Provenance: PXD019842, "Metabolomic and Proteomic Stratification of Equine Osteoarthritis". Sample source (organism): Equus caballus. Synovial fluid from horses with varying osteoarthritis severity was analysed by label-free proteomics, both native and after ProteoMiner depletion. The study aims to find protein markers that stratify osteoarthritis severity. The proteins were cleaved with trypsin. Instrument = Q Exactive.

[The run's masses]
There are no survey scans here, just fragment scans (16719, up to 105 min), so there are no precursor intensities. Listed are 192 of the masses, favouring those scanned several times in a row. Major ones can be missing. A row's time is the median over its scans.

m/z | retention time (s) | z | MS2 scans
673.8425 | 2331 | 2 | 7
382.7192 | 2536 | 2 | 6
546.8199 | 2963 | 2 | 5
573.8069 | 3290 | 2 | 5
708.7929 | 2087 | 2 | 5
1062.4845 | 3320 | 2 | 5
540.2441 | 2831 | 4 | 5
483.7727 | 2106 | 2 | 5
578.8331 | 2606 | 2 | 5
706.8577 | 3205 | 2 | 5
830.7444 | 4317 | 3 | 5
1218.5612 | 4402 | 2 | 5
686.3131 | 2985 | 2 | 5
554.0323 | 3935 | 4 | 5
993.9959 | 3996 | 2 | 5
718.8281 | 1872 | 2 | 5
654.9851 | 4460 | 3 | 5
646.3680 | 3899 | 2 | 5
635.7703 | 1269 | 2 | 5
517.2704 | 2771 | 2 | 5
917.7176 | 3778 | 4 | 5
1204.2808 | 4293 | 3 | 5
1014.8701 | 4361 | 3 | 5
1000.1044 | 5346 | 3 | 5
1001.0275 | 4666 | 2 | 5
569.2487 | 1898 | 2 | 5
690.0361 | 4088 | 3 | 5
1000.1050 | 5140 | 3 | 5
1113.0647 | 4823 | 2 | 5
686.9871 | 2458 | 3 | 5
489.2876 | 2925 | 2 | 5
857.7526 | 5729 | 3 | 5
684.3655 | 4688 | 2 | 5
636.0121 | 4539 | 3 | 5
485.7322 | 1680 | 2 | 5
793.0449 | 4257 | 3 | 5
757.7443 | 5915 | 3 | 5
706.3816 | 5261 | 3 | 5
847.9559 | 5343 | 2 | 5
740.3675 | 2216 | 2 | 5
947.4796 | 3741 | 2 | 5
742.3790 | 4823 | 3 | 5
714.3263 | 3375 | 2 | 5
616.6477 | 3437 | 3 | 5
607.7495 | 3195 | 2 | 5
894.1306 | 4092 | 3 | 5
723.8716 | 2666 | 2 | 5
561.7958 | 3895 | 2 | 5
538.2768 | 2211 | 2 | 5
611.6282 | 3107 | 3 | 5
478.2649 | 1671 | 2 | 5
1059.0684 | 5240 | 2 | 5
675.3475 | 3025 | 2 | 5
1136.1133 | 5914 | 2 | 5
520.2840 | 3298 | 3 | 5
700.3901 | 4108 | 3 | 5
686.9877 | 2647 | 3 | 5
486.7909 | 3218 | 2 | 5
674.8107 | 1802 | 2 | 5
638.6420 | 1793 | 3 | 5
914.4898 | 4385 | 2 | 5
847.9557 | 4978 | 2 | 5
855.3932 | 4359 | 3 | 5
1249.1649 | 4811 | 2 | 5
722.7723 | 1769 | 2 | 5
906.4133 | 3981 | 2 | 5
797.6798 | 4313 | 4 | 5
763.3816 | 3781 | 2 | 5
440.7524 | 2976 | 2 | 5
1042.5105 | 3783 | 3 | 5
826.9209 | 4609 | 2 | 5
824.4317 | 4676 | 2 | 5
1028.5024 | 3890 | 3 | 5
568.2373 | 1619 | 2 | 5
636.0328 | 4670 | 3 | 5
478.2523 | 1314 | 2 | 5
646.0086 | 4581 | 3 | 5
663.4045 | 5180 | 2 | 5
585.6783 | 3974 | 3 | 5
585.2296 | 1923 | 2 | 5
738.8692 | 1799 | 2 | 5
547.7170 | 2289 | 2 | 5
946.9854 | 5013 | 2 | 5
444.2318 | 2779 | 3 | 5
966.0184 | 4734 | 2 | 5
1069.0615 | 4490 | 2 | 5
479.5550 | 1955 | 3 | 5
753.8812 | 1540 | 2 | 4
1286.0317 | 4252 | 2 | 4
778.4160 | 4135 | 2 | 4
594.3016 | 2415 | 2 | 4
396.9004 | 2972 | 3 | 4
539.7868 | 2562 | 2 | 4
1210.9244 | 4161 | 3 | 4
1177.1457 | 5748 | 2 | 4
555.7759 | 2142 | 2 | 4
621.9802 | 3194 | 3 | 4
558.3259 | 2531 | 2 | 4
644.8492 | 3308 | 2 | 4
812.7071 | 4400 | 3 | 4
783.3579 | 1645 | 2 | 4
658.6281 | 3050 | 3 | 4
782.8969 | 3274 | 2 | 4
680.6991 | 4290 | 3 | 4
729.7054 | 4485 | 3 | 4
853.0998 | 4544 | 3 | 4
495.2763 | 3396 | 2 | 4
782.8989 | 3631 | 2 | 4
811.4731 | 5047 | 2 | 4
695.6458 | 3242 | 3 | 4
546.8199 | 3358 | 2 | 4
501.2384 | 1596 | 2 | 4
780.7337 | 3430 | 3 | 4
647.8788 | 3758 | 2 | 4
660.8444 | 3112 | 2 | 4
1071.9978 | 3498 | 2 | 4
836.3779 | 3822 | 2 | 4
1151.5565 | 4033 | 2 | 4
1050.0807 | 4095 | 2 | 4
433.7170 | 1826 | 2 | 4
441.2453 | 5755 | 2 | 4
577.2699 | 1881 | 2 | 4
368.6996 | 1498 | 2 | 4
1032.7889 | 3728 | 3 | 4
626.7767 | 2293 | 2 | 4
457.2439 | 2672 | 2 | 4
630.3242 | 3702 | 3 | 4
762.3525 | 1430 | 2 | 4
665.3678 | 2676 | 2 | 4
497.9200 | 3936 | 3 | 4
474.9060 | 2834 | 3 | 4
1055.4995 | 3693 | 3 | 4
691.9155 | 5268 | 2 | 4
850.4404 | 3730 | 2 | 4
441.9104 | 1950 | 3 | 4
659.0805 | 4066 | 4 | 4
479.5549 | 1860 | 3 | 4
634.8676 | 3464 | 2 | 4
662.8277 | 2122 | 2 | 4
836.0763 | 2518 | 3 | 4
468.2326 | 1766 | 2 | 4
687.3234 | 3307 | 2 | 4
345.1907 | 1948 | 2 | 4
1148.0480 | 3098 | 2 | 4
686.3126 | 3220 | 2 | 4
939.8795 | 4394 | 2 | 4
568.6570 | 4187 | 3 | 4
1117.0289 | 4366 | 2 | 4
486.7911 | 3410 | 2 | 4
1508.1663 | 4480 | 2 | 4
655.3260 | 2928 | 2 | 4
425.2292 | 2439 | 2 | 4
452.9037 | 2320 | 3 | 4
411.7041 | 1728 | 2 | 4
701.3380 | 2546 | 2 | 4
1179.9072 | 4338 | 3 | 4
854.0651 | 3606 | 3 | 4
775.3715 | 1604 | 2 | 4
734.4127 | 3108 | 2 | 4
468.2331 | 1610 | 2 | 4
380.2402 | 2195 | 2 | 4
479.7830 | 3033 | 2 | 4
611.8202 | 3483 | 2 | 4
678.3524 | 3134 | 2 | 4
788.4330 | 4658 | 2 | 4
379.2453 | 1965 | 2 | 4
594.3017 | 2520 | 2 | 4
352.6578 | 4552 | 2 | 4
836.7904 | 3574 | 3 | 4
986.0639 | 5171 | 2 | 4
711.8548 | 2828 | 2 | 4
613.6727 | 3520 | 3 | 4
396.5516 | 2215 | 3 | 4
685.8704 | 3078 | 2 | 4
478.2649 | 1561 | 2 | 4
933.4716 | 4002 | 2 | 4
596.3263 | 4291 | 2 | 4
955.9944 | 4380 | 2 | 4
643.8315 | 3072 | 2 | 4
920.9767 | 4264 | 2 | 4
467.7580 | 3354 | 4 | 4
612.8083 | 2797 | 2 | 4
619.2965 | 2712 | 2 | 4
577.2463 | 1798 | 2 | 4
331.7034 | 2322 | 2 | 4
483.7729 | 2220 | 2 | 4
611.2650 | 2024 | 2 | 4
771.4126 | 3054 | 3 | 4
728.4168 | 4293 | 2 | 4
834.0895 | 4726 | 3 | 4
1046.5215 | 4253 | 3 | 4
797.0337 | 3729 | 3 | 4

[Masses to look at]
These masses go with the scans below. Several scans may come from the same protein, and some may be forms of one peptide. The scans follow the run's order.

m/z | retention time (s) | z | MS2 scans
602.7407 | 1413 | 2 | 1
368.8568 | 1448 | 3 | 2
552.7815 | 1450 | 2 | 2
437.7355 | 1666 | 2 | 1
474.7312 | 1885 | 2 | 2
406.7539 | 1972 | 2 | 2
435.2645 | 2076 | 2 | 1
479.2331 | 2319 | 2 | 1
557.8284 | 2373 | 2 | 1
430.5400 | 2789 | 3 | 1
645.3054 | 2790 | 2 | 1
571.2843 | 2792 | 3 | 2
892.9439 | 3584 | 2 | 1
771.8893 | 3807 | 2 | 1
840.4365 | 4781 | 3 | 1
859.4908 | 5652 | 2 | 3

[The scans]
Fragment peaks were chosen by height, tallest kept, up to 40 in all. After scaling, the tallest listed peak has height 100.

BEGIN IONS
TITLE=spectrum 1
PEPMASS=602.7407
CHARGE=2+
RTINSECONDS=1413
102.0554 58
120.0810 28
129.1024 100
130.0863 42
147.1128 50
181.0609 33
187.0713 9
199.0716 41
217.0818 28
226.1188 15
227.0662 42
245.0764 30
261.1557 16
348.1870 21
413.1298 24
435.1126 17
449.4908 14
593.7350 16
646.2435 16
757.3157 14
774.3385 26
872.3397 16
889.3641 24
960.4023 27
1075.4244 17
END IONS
Fragment assignments:
m/z 147.1128: y1 +K
m/z 261.1557: y2 +N
m/z 348.1870: y3 +S
m/z 774.3385: y6 +FQE[Cation:Na]
m/z 889.3641: y7 +D
m/z 960.4023: y8 +A
m/z 1075.4244: y9 +D
m/z 245.0764: b2 +ED
m/z 129.1024: y1-H2O
m/z 130.0863: y1-NH3
m/z 757.3157: y6-NH3
m/z 872.3397: y7-NH3
m/z 227.0662: b2-H2O
m/z 413.1298: b4-H2O
m/z 102.0554: a1
m/z 217.0818: a2
m/z 593.7350: precursor-H2O²⁺
m/z 187.0713: DA internal
m/z 120.0810: F immonium
Peptide call: EDADFQESNK with a sodium ion in place of a proton (+21.982 Da); the site is not settled 90%

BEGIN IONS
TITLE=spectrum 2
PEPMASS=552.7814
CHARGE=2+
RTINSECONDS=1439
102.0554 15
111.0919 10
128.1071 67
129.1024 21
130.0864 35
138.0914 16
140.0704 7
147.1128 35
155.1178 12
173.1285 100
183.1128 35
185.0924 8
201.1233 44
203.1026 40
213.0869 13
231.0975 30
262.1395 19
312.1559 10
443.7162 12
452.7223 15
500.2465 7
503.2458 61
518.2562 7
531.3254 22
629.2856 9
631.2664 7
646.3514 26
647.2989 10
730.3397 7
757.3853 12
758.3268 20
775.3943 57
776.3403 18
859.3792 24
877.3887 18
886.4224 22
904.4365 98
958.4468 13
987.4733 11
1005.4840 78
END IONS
Fragment assignments:
m/z 147.1128: y1 +K
m/z 262.1395: y2 +D
m/z 531.3254: y4 +RL
m/z 646.3514: y5 +D
m/z 775.3943: y6 +E
m/z 904.4365: y7 +E
m/z 452.7223: y7²⁺
m/z 1005.4840: y8 +T
m/z 503.2458: y8²⁺
m/z 201.1233: b2 +VT
m/z 730.3397: b6
m/z 958.4468: b8 +LD
m/z 129.1024: y1-H2O
m/z 130.0864: y1-NH3
m/z 757.3853: y6-H2O
m/z 886.4224: y7-H2O
m/z 443.7162: y7-H2O²⁺
m/z 987.4733: y8-H2O
m/z 183.1128: b2-H2O
m/z 312.1559: b3-H2O
m/z 173.1285: a2
m/z 203.1026: TE-CO internal
m/z 213.0869: TE-H2O internal
m/z 231.0975: TE internal
m/z 500.2465: DRLD internal
m/z 102.0554: E immonium
Peptide call: VTEEDRLDK 99%

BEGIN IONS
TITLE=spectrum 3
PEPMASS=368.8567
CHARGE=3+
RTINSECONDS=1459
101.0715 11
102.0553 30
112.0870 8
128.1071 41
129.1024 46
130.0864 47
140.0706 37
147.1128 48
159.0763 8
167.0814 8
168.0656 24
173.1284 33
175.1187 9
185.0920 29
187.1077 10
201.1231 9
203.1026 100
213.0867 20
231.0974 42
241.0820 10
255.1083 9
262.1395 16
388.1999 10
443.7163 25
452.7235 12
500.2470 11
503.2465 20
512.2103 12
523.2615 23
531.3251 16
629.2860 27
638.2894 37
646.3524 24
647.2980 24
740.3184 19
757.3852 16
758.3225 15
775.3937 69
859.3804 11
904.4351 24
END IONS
The same neutral mass as scan 2, at another charge and at about the same time. Recurring here: scan 2's y1, y2, y4, y5, y6, y7, y7²⁺ and y8²⁺.
Fragment assignments:
m/z 147.1128: y1 +K
m/z 262.1395: y2 +D
m/z 531.3251: y4 +RL
m/z 646.3524: y5 +D
m/z 775.3937: y6 +E
m/z 388.1999: y6²⁺
m/z 904.4351: y7 +E
m/z 452.7235: y7²⁺
m/z 503.2465: y8²⁺ +T
m/z 201.1231: b2 +VT
m/z 129.1024: y1-H2O
m/z 130.0864: y1-NH3
m/z 757.3852: y6-H2O
m/z 443.7163: y7-H2O²⁺
m/z 173.1284: a2
m/z 500.2470: DRLD internal
m/z 102.0553: E immonium
m/z 112.0870: R-NH3 immonium
Peptide call: VTEEDRLDK 99%

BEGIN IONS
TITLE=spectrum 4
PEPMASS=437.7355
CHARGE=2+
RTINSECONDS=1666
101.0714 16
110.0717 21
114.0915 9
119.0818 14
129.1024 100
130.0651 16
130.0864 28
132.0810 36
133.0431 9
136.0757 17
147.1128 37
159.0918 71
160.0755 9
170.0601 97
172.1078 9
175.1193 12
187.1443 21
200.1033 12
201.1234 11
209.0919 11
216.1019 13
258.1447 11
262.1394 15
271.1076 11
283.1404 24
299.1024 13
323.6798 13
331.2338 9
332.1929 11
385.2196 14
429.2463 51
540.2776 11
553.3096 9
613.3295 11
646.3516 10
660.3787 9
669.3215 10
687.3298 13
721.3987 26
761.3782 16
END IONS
Fragment assignments:
m/z 147.1128: y1 +K
m/z 262.1394: y2 +D
m/z 646.3516: y5 +DRL
m/z 323.6798: y5²⁺
m/z 761.3782: y6 +D
m/z 613.3295: b5
m/z 129.1024: y1-H2O
m/z 130.0864: y1-NH3
m/z 201.1234: a2
Peptide call: LDDRLDK 80% / EVREVDK 5%

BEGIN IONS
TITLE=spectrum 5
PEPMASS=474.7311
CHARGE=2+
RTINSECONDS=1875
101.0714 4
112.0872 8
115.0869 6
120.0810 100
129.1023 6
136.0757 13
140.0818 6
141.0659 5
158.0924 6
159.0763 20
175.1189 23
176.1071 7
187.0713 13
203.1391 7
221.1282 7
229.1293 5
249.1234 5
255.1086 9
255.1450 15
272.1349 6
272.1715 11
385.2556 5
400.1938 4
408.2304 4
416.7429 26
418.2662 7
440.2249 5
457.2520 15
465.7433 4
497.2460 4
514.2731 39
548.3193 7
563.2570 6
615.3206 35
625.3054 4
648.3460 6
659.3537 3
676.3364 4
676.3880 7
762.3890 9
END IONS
Fragment assignments:
m/z 175.1189: y1 +R
m/z 457.2520: y4 +PGQ
m/z 229.1293: y4²⁺
m/z 514.2731: y5 +G
m/z 615.3206: y6 +T
m/z 762.3890: y7 +F
m/z 187.0713: b2 +DA
m/z 158.0924: y1-NH3
m/z 440.2249: y4-NH3
m/z 497.2460: y5-NH3
m/z 159.0763: a2
m/z 221.1282: FT-CO internal
m/z 249.1234: FT internal
m/z 101.0714: Q immonium
m/z 112.0872: R-NH3 immonium
m/z 120.0810: F immonium
Peptide call: DAFTGPGQR 99%
Likely also present: DRQYLPR (2+, m/z 474.26): b2 272.1349, y2 272.1715, y3 385.2556, b3 400.1938, y4 548.3193, b4 563.2570, b5 676.3364

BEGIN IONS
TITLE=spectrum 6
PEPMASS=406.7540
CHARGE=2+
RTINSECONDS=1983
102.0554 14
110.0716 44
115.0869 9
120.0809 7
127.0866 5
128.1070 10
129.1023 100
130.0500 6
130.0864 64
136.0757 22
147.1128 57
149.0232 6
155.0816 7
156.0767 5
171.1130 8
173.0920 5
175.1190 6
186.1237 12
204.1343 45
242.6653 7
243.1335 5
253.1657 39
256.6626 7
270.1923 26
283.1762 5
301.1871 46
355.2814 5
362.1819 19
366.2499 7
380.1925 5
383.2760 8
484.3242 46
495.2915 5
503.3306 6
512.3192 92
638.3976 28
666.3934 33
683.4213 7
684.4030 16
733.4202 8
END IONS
Fragment assignments:
m/z 147.1128: y1 +K
m/z 204.1343: y2 +G
m/z 301.1871: y3 +P
m/z 270.1923: b2 +LR
m/z 383.2760: b3 +L
m/z 512.3192: b4 +E
m/z 256.6626: b4²⁺
m/z 666.3934: b6 +PG
m/z 129.1023: y1-H2O
m/z 130.0864: y1-NH3
m/z 186.1237: y2-H2O
m/z 283.1762: y3-H2O
m/z 253.1657: b2-NH3
m/z 366.2499: b3-NH3
m/z 495.2915: b4-NH3
m/z 355.2814: a3
m/z 484.3242: a4
m/z 638.3976: a6
m/z 127.0866: PG-CO internal
m/z 155.0816: PG internal
m/z 243.1335: LE internal
m/z 102.0554: E immonium
Peptide call: LRLEPGK 99%

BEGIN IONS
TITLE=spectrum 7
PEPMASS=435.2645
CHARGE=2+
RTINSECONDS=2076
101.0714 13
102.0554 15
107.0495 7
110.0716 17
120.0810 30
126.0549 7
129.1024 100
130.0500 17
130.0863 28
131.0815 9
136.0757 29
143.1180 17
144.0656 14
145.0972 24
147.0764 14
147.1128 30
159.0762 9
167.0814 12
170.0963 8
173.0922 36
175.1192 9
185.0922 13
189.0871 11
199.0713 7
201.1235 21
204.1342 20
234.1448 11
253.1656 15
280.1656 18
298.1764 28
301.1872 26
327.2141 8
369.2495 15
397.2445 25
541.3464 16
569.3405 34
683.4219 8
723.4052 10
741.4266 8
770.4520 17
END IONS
Fragment assignments:
m/z 147.1128: y1 +K
m/z 204.1342: y2 +G
m/z 301.1872: y3 +P
m/z 327.2141: b2 +[Carbamidomethyl]-LR
m/z 569.3405: b4 +LE
m/z 129.1024: y1-H2O
m/z 130.0863: y1-NH3
m/z 143.1180: a1
m/z 541.3464: a4
m/z 102.0554: E immonium
Peptide call: [Carbamidomethyl]-LRLEPGK 45%

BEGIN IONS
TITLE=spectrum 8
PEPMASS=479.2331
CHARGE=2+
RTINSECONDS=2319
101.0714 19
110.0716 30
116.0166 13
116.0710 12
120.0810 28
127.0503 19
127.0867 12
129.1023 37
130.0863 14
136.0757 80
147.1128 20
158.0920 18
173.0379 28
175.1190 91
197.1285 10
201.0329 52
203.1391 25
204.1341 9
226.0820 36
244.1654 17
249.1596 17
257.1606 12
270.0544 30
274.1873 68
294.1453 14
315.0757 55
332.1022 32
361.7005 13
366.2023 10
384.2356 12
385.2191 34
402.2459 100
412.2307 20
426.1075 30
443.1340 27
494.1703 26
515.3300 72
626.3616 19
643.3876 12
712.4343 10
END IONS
Fragment assignments:
m/z 175.1190: y1 +R
m/z 274.1873: y2 +V
m/z 402.2459: y3 +Q
m/z 515.3300: y4 +L
m/z 643.3876: y5 +Q
m/z 201.0329: b2 +C[Pyro-carbamidomethyl]G
m/z 315.0757: b3 +N
m/z 443.1340: b4 +Q
m/z 158.0920: y1-NH3
m/z 257.1606: y2-NH3
m/z 384.2356: y3-H2O
m/z 385.2191: y3-NH3
m/z 626.3616: y5-NH3
m/z 426.1075: b4-NH3
m/z 116.0166: a1
m/z 173.0379: a2
m/z 101.0714: Q immonium
Peptide call: C[Pyro-carbamidomethyl]GNQLQVR 75%

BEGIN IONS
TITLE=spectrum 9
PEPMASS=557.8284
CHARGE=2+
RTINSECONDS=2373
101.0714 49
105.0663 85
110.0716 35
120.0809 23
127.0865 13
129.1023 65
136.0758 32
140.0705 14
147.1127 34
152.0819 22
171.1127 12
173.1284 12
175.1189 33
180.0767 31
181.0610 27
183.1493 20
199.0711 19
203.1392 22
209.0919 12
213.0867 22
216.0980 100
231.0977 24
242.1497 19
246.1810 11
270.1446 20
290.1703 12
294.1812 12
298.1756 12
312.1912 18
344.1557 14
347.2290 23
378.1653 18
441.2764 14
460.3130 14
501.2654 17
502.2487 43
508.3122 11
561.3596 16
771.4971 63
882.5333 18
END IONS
Fragment assignments:
m/z 147.1127: y1 +K
m/z 246.1810: y2 +V
m/z 347.2290: y3 +T
m/z 460.3130: y4 +I
m/z 561.3596: y5 +T
m/z 771.4971: y7 +PL
m/z 216.0980: b2 +SQ
m/z 344.1557: b3 +Q
m/z 129.1023: y1-H2O
m/z 882.5333: y8-NH3
m/z 441.2764: y8-H2O²⁺
m/z 199.0711: b2-NH3
m/z 294.1812: PLT-H2O internal
m/z 312.1912: PLT internal
m/z 101.0714: Q immonium
Peptide call: SQQPLTITVK 99%

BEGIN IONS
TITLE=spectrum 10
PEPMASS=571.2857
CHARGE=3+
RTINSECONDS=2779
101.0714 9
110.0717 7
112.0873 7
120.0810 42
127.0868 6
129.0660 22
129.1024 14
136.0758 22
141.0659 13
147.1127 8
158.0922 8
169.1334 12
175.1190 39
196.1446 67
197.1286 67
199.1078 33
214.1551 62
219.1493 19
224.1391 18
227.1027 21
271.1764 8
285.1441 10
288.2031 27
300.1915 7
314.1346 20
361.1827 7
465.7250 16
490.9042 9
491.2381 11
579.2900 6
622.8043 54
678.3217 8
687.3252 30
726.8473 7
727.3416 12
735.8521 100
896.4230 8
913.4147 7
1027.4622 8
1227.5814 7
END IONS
Fragment assignments:
m/z 175.1190: y1 +R
m/z 361.1827: y3 +GE
m/z 465.7250: y7²⁺
m/z 579.2900: y9²⁺ +LN
m/z 622.8043: y10²⁺ +S
m/z 687.3252: y11²⁺ +E
m/z 735.8521: y12²⁺ +P
m/z 490.9042: y12³⁺
m/z 158.0922: y1-NH3
m/z 913.4147: y7-NH3
m/z 1027.4622: y8-NH3
m/z 1227.5814: y10-NH3
m/z 678.3217: y11-H2O²⁺
m/z 726.8473: y12-H2O²⁺
m/z 727.3416: y12-NH3²⁺
m/z 224.1391: b2-H2O
m/z 101.0714: a1
m/z 214.1551: a2
m/z 199.1078: PE-CO internal
m/z 227.1027: PE internal
m/z 314.1346: PES internal
m/z 112.0873: R-NH3 immonium
m/z 136.0758: Y immonium
m/z 491.2381: y12³⁺ iso1
Peptide call: QLPESLNSYYRGER 99%

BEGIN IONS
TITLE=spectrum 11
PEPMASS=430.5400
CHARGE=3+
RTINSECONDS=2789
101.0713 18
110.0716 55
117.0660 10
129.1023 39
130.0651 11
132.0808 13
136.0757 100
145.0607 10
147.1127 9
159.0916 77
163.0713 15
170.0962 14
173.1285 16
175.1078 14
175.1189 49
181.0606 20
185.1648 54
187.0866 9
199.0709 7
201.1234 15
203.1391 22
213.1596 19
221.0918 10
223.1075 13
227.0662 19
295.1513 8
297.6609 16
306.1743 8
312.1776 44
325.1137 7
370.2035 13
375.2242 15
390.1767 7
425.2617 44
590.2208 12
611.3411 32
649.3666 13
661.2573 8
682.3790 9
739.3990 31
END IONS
Fragment assignments:
m/z 175.1189: y1 +R
m/z 312.1776: y2 +H
m/z 425.2617: y3 +L
m/z 611.3411: y4 +W
m/z 306.1743: y4²⁺
m/z 682.3790: y5 +A
m/z 739.3990: y6 +G
m/z 370.2035: y6²⁺
m/z 295.1513: y2-NH3
m/z 297.6609: y4-NH3²⁺
m/z 227.0662: b2-NH3
m/z 590.2208: b6-H2O
m/z 661.2573: b7-H2O
m/z 101.0713: a1
m/z 117.0660: GS-CO internal
m/z 145.0607: GS internal
m/z 221.0918: YG internal
m/z 110.0716: H immonium
m/z 136.0757: Y immonium
m/z 159.0916: W immonium
Peptide call: QDGSYGAWLHR 99%

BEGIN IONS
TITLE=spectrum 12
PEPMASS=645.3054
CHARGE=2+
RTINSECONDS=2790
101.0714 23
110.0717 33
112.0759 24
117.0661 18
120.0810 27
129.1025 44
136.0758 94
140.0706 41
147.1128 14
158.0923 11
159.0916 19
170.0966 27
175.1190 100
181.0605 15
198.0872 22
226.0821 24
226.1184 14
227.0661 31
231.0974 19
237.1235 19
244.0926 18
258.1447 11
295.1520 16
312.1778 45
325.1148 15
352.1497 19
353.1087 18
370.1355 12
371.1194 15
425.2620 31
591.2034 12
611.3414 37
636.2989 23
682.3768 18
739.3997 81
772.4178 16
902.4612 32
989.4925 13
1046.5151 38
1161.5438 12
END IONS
Same neutral mass as scan 11, at another charge and at about the same time. Recurring here: scan 11's y1, y2, y3, y4, y5 and y6.
Fragment assignments:
m/z 175.1190: y1 +R
m/z 312.1778: y2 +H
m/z 425.2620: y3 +L
m/z 611.3414: y4 +W
m/z 682.3768: y5 +A
m/z 739.3997: y6 +G
m/z 902.4612: y7 +Y
m/z 989.4925: y8 +S
m/z 1046.5151: y9 +G
m/z 1161.5438: y10 +D
m/z 244.0926: b2 +QD
m/z 158.0923: y1-NH3
m/z 295.1520: y2-NH3
m/z 226.0821: b2-H2O
m/z 227.0661: b2-NH3
m/z 370.1355: b4-H2O
m/z 371.1194: b4-NH3
m/z 591.2034: b6-NH3
m/z 101.0714: a1
m/z 636.2989: precursor-H2O²⁺
m/z 110.0717: H immonium
m/z 136.0758: Y immonium
m/z 159.0916: W immonium
Peptide call: QDGSYGAWLHR 99%

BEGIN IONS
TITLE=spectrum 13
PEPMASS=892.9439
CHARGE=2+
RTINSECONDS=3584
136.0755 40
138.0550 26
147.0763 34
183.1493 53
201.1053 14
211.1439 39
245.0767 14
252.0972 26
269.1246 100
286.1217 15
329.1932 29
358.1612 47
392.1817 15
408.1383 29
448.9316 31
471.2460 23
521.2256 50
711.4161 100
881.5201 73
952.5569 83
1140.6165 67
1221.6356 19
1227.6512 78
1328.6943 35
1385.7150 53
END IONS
Fragment assignments:
m/z 329.1932: y3 +GPR
m/z 711.4161: y7
m/z 881.5201: y9 +GL
m/z 952.5569: y10 +A
m/z 1140.6165: y12 +GM
m/z 1227.6512: y13 +S
m/z 1328.6943: y14 +T
m/z 1385.7150: y15 +G
m/z 269.1246: b3 +NGP
m/z 252.0972: b3-NH3
m/z 286.1217: GPM internal
Peptide call: NGPMGTSGMAGLP[Oxidation]GLVGPR 99%

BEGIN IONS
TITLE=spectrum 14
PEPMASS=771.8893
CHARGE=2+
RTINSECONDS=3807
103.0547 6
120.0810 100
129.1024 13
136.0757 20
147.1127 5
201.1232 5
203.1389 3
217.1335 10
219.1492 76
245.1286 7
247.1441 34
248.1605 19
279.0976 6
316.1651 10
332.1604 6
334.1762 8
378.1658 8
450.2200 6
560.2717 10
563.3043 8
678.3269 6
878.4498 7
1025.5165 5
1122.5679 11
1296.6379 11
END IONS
Fragment assignments:
m/z 147.1127: y1 +K
m/z 248.1605: y2 +T
m/z 450.2200: y4 +SN[Deamidated]
m/z 563.3043: y5 +L
m/z 678.3269: y6 +D
m/z 878.4498: y8 +SL
m/z 1025.5165: y9 +F
m/z 1122.5679: y10 +P
m/z 1296.6379: y12 +SS
m/z 247.1441: b2 +FV
m/z 334.1762: b3 +S
m/z 129.1024: y1-H2O
m/z 316.1651: b3-H2O
m/z 219.1492: a2
m/z 201.1232: SL internal
m/z 217.1335: PF-CO internal
m/z 245.1286: PF internal
m/z 332.1604: SPF internal
m/z 560.2717: PFSLD internal
m/z 120.0810: F immonium
Peptide call: FVSSPFSLDLSN[Deamidated]TK 98%

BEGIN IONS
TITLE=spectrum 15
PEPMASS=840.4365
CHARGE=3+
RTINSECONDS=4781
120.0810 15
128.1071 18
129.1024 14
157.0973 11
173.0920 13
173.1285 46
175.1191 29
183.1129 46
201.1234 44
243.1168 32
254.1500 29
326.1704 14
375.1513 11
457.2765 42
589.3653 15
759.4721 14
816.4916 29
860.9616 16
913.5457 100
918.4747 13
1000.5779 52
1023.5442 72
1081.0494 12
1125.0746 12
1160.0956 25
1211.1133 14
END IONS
Fragment assignments:
m/z 175.1191: y1 +R
m/z 589.3653: y5
m/z 759.4721: y7 +GL
m/z 816.4916: y8 +G
m/z 913.5457: y9 +P
m/z 457.2765: y9²⁺
m/z 1000.5779: y10 +S
m/z 860.9616: y18²⁺
m/z 918.4747: y19²⁺ +D
m/z 1023.5442: y21²⁺ +PL
m/z 1081.0494: y22²⁺ +D
m/z 1160.0956: y24²⁺ +AS
m/z 201.1234: b2 +VT
m/z 183.1129: b2-H2O
m/z 254.1500: b3-H2O
m/z 173.1285: a2
m/z 173.0920: TA internal
m/z 326.1704: DPL internal
m/z 375.1513: TASD internal
Peptide call: VTASDPLDALGSEGALSPGGLTSLLR and a sodium ion in place of a proton (+21.982 Da), position not fixed by the fragments 40%

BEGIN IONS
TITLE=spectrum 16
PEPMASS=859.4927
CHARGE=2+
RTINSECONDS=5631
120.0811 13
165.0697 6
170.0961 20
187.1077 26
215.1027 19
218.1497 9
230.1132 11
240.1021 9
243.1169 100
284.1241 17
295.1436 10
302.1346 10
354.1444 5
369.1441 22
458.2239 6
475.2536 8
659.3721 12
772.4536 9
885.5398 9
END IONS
Fragment assignments:
m/z 218.1497: y2 +AK
m/z 475.2536: y4 +QE
m/z 659.3721: y6 +AL
m/z 772.4536: y7 +I
m/z 885.5398: y8 +L
m/z 215.1027: b2 +DV
m/z 302.1346: b3 +S
m/z 458.2239: y4-NH3
m/z 284.1241: b3-H2O
m/z 187.1077: a2
m/z 120.0811: F immonium
Peptide call: DVSLTAFVLIALQEAK 90%

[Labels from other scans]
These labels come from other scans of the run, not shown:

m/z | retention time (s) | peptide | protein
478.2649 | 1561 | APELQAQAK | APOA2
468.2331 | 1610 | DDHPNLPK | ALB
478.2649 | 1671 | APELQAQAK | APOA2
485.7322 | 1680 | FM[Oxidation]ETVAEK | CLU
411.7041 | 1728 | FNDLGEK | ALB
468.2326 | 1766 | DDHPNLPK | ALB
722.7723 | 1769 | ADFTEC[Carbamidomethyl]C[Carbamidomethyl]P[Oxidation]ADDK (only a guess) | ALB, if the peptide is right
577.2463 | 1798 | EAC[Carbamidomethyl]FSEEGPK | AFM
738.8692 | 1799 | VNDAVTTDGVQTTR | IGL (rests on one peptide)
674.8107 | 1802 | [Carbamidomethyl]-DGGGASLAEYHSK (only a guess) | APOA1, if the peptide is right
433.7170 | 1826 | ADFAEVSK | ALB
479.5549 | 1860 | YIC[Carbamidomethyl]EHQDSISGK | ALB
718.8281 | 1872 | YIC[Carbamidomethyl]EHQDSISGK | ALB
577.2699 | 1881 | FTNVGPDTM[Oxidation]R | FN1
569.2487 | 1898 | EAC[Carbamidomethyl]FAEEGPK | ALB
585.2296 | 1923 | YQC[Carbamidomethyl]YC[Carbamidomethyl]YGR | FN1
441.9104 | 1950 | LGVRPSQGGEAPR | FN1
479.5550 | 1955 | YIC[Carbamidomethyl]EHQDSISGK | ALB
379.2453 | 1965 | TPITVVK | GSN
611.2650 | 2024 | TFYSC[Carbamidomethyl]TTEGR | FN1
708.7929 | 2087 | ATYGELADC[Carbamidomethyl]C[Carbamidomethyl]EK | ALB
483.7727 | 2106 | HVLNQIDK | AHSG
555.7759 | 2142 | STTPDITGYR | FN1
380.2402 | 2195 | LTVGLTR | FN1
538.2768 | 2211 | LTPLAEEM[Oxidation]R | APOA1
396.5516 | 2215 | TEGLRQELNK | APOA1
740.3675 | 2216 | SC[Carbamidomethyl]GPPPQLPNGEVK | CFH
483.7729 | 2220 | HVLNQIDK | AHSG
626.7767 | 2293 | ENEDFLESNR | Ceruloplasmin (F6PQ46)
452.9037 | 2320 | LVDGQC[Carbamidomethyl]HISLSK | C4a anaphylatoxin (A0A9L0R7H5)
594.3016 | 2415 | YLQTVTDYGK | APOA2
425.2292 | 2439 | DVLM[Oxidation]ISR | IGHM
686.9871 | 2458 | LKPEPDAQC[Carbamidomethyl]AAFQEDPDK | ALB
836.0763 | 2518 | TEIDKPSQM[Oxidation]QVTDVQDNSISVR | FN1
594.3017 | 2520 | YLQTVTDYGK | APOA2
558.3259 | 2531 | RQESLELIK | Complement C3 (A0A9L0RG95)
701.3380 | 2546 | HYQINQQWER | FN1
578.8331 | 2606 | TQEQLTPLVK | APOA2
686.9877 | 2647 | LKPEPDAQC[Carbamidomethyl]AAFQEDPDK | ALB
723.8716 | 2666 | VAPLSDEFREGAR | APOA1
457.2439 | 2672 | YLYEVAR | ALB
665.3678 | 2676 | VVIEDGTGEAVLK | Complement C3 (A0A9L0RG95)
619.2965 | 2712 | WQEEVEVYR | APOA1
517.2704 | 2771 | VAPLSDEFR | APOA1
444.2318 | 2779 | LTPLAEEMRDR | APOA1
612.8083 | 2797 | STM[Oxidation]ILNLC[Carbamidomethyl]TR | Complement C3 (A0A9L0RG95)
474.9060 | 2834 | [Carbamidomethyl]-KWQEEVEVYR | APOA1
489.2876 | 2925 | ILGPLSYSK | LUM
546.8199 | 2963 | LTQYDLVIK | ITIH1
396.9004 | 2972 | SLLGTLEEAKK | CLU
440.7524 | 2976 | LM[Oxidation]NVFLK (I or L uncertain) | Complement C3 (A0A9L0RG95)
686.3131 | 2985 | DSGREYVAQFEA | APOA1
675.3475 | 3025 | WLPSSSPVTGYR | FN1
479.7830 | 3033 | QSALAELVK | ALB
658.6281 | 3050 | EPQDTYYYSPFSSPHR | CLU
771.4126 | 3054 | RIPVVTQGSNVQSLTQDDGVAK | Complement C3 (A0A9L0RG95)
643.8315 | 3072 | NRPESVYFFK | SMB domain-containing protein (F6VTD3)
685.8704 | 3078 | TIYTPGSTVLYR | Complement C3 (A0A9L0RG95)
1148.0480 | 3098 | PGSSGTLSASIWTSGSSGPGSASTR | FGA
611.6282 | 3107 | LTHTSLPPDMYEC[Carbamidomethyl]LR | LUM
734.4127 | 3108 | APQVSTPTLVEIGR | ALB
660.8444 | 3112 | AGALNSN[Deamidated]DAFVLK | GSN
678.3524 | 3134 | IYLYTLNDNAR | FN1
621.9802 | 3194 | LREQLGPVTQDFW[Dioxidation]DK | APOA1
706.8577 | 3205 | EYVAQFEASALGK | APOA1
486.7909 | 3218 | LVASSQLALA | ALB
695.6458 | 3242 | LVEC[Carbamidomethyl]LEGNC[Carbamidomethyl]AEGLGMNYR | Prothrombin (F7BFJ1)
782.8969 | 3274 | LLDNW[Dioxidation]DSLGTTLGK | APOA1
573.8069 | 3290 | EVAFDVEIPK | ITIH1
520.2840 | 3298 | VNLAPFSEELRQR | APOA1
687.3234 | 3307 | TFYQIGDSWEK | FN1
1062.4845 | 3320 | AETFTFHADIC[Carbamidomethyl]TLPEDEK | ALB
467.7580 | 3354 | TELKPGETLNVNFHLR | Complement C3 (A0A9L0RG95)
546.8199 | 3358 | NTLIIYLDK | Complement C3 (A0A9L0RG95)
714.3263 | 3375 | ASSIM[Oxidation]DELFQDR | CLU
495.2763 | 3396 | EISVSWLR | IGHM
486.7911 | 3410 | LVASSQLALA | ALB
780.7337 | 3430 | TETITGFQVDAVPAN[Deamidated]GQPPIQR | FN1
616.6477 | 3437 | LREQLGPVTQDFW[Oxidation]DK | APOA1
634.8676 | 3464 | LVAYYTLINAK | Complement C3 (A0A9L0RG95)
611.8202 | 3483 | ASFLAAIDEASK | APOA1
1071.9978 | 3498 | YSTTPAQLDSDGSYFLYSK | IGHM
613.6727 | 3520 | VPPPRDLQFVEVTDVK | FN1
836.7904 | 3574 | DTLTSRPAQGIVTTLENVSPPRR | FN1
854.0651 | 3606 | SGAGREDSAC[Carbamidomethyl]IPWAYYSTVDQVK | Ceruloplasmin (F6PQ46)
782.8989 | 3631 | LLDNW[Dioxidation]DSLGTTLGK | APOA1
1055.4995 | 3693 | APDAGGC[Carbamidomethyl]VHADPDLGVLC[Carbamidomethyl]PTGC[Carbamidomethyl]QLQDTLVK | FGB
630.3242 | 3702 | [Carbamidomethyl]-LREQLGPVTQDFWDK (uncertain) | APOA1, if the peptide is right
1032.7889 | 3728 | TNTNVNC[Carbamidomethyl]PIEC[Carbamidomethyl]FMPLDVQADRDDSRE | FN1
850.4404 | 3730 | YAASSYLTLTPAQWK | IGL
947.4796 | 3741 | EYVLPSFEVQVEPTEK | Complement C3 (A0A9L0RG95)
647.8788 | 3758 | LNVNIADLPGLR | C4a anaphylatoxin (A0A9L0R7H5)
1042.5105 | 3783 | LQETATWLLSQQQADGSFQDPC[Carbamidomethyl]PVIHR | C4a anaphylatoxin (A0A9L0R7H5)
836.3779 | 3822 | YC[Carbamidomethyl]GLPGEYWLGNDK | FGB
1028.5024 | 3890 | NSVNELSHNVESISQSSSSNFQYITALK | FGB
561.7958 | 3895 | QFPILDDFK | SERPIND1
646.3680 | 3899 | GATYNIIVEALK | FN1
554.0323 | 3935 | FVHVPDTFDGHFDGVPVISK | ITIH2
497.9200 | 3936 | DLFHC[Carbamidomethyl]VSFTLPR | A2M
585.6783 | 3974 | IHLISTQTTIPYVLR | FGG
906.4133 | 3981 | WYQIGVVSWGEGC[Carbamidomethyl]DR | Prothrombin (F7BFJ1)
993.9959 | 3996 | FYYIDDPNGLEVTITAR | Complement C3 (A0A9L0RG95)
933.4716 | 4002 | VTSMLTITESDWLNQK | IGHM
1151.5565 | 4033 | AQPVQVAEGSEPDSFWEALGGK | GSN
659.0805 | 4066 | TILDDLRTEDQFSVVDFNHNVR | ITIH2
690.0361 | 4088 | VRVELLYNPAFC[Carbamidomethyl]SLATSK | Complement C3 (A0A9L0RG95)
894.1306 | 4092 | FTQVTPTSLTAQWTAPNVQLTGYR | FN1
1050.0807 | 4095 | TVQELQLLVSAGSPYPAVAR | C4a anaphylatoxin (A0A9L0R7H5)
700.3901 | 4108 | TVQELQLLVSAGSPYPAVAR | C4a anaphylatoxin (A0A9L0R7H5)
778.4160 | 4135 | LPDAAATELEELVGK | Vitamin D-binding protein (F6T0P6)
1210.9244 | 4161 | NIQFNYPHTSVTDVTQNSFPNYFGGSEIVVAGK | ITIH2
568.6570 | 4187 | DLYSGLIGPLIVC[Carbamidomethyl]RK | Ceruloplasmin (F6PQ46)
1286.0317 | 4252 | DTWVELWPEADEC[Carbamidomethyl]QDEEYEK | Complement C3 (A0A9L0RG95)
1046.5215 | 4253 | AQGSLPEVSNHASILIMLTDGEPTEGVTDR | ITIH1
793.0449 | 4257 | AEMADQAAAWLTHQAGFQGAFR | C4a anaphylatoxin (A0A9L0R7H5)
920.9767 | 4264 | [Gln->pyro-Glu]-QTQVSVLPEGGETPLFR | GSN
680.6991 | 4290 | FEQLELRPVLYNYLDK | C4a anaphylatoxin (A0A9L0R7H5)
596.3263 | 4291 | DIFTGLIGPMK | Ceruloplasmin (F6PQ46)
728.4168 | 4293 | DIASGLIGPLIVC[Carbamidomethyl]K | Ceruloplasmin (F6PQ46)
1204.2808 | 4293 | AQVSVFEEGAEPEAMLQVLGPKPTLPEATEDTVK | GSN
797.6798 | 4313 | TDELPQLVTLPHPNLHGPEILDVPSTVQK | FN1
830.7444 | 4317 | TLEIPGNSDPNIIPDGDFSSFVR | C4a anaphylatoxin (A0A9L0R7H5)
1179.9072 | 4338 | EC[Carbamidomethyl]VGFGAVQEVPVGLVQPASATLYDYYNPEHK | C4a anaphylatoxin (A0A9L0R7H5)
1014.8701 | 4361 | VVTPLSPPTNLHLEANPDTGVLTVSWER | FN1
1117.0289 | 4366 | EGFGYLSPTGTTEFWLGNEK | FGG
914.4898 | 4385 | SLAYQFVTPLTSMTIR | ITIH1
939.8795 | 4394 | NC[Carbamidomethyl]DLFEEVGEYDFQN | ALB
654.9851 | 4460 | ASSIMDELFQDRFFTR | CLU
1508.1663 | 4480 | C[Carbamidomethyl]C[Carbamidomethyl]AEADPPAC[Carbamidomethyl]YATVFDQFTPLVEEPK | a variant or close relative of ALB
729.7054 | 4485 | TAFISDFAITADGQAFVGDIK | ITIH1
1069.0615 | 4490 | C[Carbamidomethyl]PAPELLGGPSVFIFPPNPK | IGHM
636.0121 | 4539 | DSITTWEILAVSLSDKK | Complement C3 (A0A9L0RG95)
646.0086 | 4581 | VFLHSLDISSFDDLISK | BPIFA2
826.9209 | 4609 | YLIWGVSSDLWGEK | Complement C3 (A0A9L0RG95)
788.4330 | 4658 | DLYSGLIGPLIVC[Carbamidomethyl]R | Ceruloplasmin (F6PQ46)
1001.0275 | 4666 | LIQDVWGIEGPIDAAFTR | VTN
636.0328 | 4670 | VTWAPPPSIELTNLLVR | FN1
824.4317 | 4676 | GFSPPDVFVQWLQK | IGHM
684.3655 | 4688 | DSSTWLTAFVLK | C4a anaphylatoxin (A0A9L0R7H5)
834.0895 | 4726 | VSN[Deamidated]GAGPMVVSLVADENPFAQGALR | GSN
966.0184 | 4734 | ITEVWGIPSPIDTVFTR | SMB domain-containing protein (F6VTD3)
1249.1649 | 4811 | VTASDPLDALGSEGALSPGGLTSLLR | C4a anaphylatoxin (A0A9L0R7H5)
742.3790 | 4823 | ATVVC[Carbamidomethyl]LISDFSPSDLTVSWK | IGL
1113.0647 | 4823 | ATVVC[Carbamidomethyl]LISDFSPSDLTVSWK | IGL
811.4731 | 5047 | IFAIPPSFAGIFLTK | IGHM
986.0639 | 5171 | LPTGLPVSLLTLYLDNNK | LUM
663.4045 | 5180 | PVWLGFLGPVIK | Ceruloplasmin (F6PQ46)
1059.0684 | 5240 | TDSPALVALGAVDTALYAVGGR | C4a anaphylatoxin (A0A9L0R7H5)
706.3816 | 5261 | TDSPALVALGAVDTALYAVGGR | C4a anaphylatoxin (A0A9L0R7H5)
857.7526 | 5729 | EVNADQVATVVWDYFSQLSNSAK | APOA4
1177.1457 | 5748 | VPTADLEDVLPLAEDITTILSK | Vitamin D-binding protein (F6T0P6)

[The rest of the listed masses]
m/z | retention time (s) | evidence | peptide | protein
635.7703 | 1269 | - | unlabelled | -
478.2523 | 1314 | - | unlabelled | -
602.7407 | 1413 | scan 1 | EDADFQESNK and a sodium ion in place of a proton (+21.982 Da), position not fixed by the fragments | Ceruloplasmin (F6PQ46)
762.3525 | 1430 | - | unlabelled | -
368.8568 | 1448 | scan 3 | VTEEDRLDK | Complement C3 (A0A9L0RG95)
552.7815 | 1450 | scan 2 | VTEEDRLDK | Complement C3 (A0A9L0RG95)
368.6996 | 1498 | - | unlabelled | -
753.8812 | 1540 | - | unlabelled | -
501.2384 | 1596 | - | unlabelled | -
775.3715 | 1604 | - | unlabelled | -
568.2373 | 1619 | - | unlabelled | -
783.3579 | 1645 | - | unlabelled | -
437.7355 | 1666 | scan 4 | LDDRLDK (uncertain) | a variant or close relative of Complement C3 (A0A9L0RG95), if the peptide is right
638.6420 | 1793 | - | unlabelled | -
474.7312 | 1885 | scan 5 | DAFTGPGQR | IGHM
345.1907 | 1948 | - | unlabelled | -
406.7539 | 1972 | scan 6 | LRLEPGK | C4a anaphylatoxin (A0A9L0R7H5)
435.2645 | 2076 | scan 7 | [Carbamidomethyl]-LRLEPGK (only a guess) | C4a anaphylatoxin (A0A9L0R7H5), if the peptide is right
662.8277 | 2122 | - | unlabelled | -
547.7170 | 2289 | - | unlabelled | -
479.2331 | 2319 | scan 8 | C[Pyro-carbamidomethyl]GNQLQVR (uncertain) | Complement C5 (A0A9L0RMF3), if the peptide is right
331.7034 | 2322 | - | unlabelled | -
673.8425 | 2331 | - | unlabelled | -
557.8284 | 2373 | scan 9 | SQQPLTITVK | Complement C3 (A0A9L0RG95)
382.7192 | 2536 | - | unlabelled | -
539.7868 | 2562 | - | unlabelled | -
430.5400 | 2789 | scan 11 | QDGSYGAWLHR | C4a anaphylatoxin (A0A9L0R7H5)
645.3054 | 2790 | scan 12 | QDGSYGAWLHR | C4a anaphylatoxin (A0A9L0R7H5)
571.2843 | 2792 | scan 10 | QLPESLNSYYRGER | Ceruloplasmin (F6PQ46)
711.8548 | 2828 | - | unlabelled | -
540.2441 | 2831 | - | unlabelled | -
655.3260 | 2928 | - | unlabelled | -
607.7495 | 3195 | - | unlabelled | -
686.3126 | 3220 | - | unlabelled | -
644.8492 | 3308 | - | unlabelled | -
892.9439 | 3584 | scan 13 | NGPMGTSGMAGLP[Oxidation]GLVGPR | ADIB
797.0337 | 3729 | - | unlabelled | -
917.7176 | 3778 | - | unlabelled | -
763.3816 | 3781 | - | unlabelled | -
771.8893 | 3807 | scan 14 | FVSSPFSLDLSN[Deamidated]TK | C4a anaphylatoxin (A0A9L0R7H5)
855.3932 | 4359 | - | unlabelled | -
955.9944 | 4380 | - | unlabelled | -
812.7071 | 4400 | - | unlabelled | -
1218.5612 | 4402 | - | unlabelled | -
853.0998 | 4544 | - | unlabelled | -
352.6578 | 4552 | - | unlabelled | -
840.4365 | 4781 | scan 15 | VTASDPLDALGSEGALSPGGLTSLLR with a sodium ion in place of a proton (+21.982 Da); the site is not settled (only a guess) | C4a anaphylatoxin (A0A9L0R7H5), if the peptide is right
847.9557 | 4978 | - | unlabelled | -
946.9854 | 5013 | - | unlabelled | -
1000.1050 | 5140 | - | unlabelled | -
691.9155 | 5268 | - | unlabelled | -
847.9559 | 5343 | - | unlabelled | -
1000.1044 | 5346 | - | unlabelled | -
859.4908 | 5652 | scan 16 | DVSLTAFVLIALQEAK | Complement C3 (A0A9L0RG95)
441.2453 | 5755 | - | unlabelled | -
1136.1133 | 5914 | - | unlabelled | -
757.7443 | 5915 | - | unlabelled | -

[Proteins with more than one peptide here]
- Scans 1 and 10: 2 peptides of Ceruloplasmin (CP, F6PQ46). These scans cover residues 609-618 and 719-732 of its 1066 residues.
- Scans 2, 3, 9 and 16: 3 peptides of Complement C3 (C3, A0A9L0RG95). These scans cover residues 488-497, 1213-1228 and 1600-1608 of its 1736 residues. Scan 4 may belong here too.
- Scans 6, 11, 12 and 14: 3 peptides of C4a anaphylatoxin (LOC100059239, A0A9L0R7H5). These scans cover residues 362-375, 1062-1072 and 1675-1681 of its 1744 residues. Scans 7 and 15 may belong here too.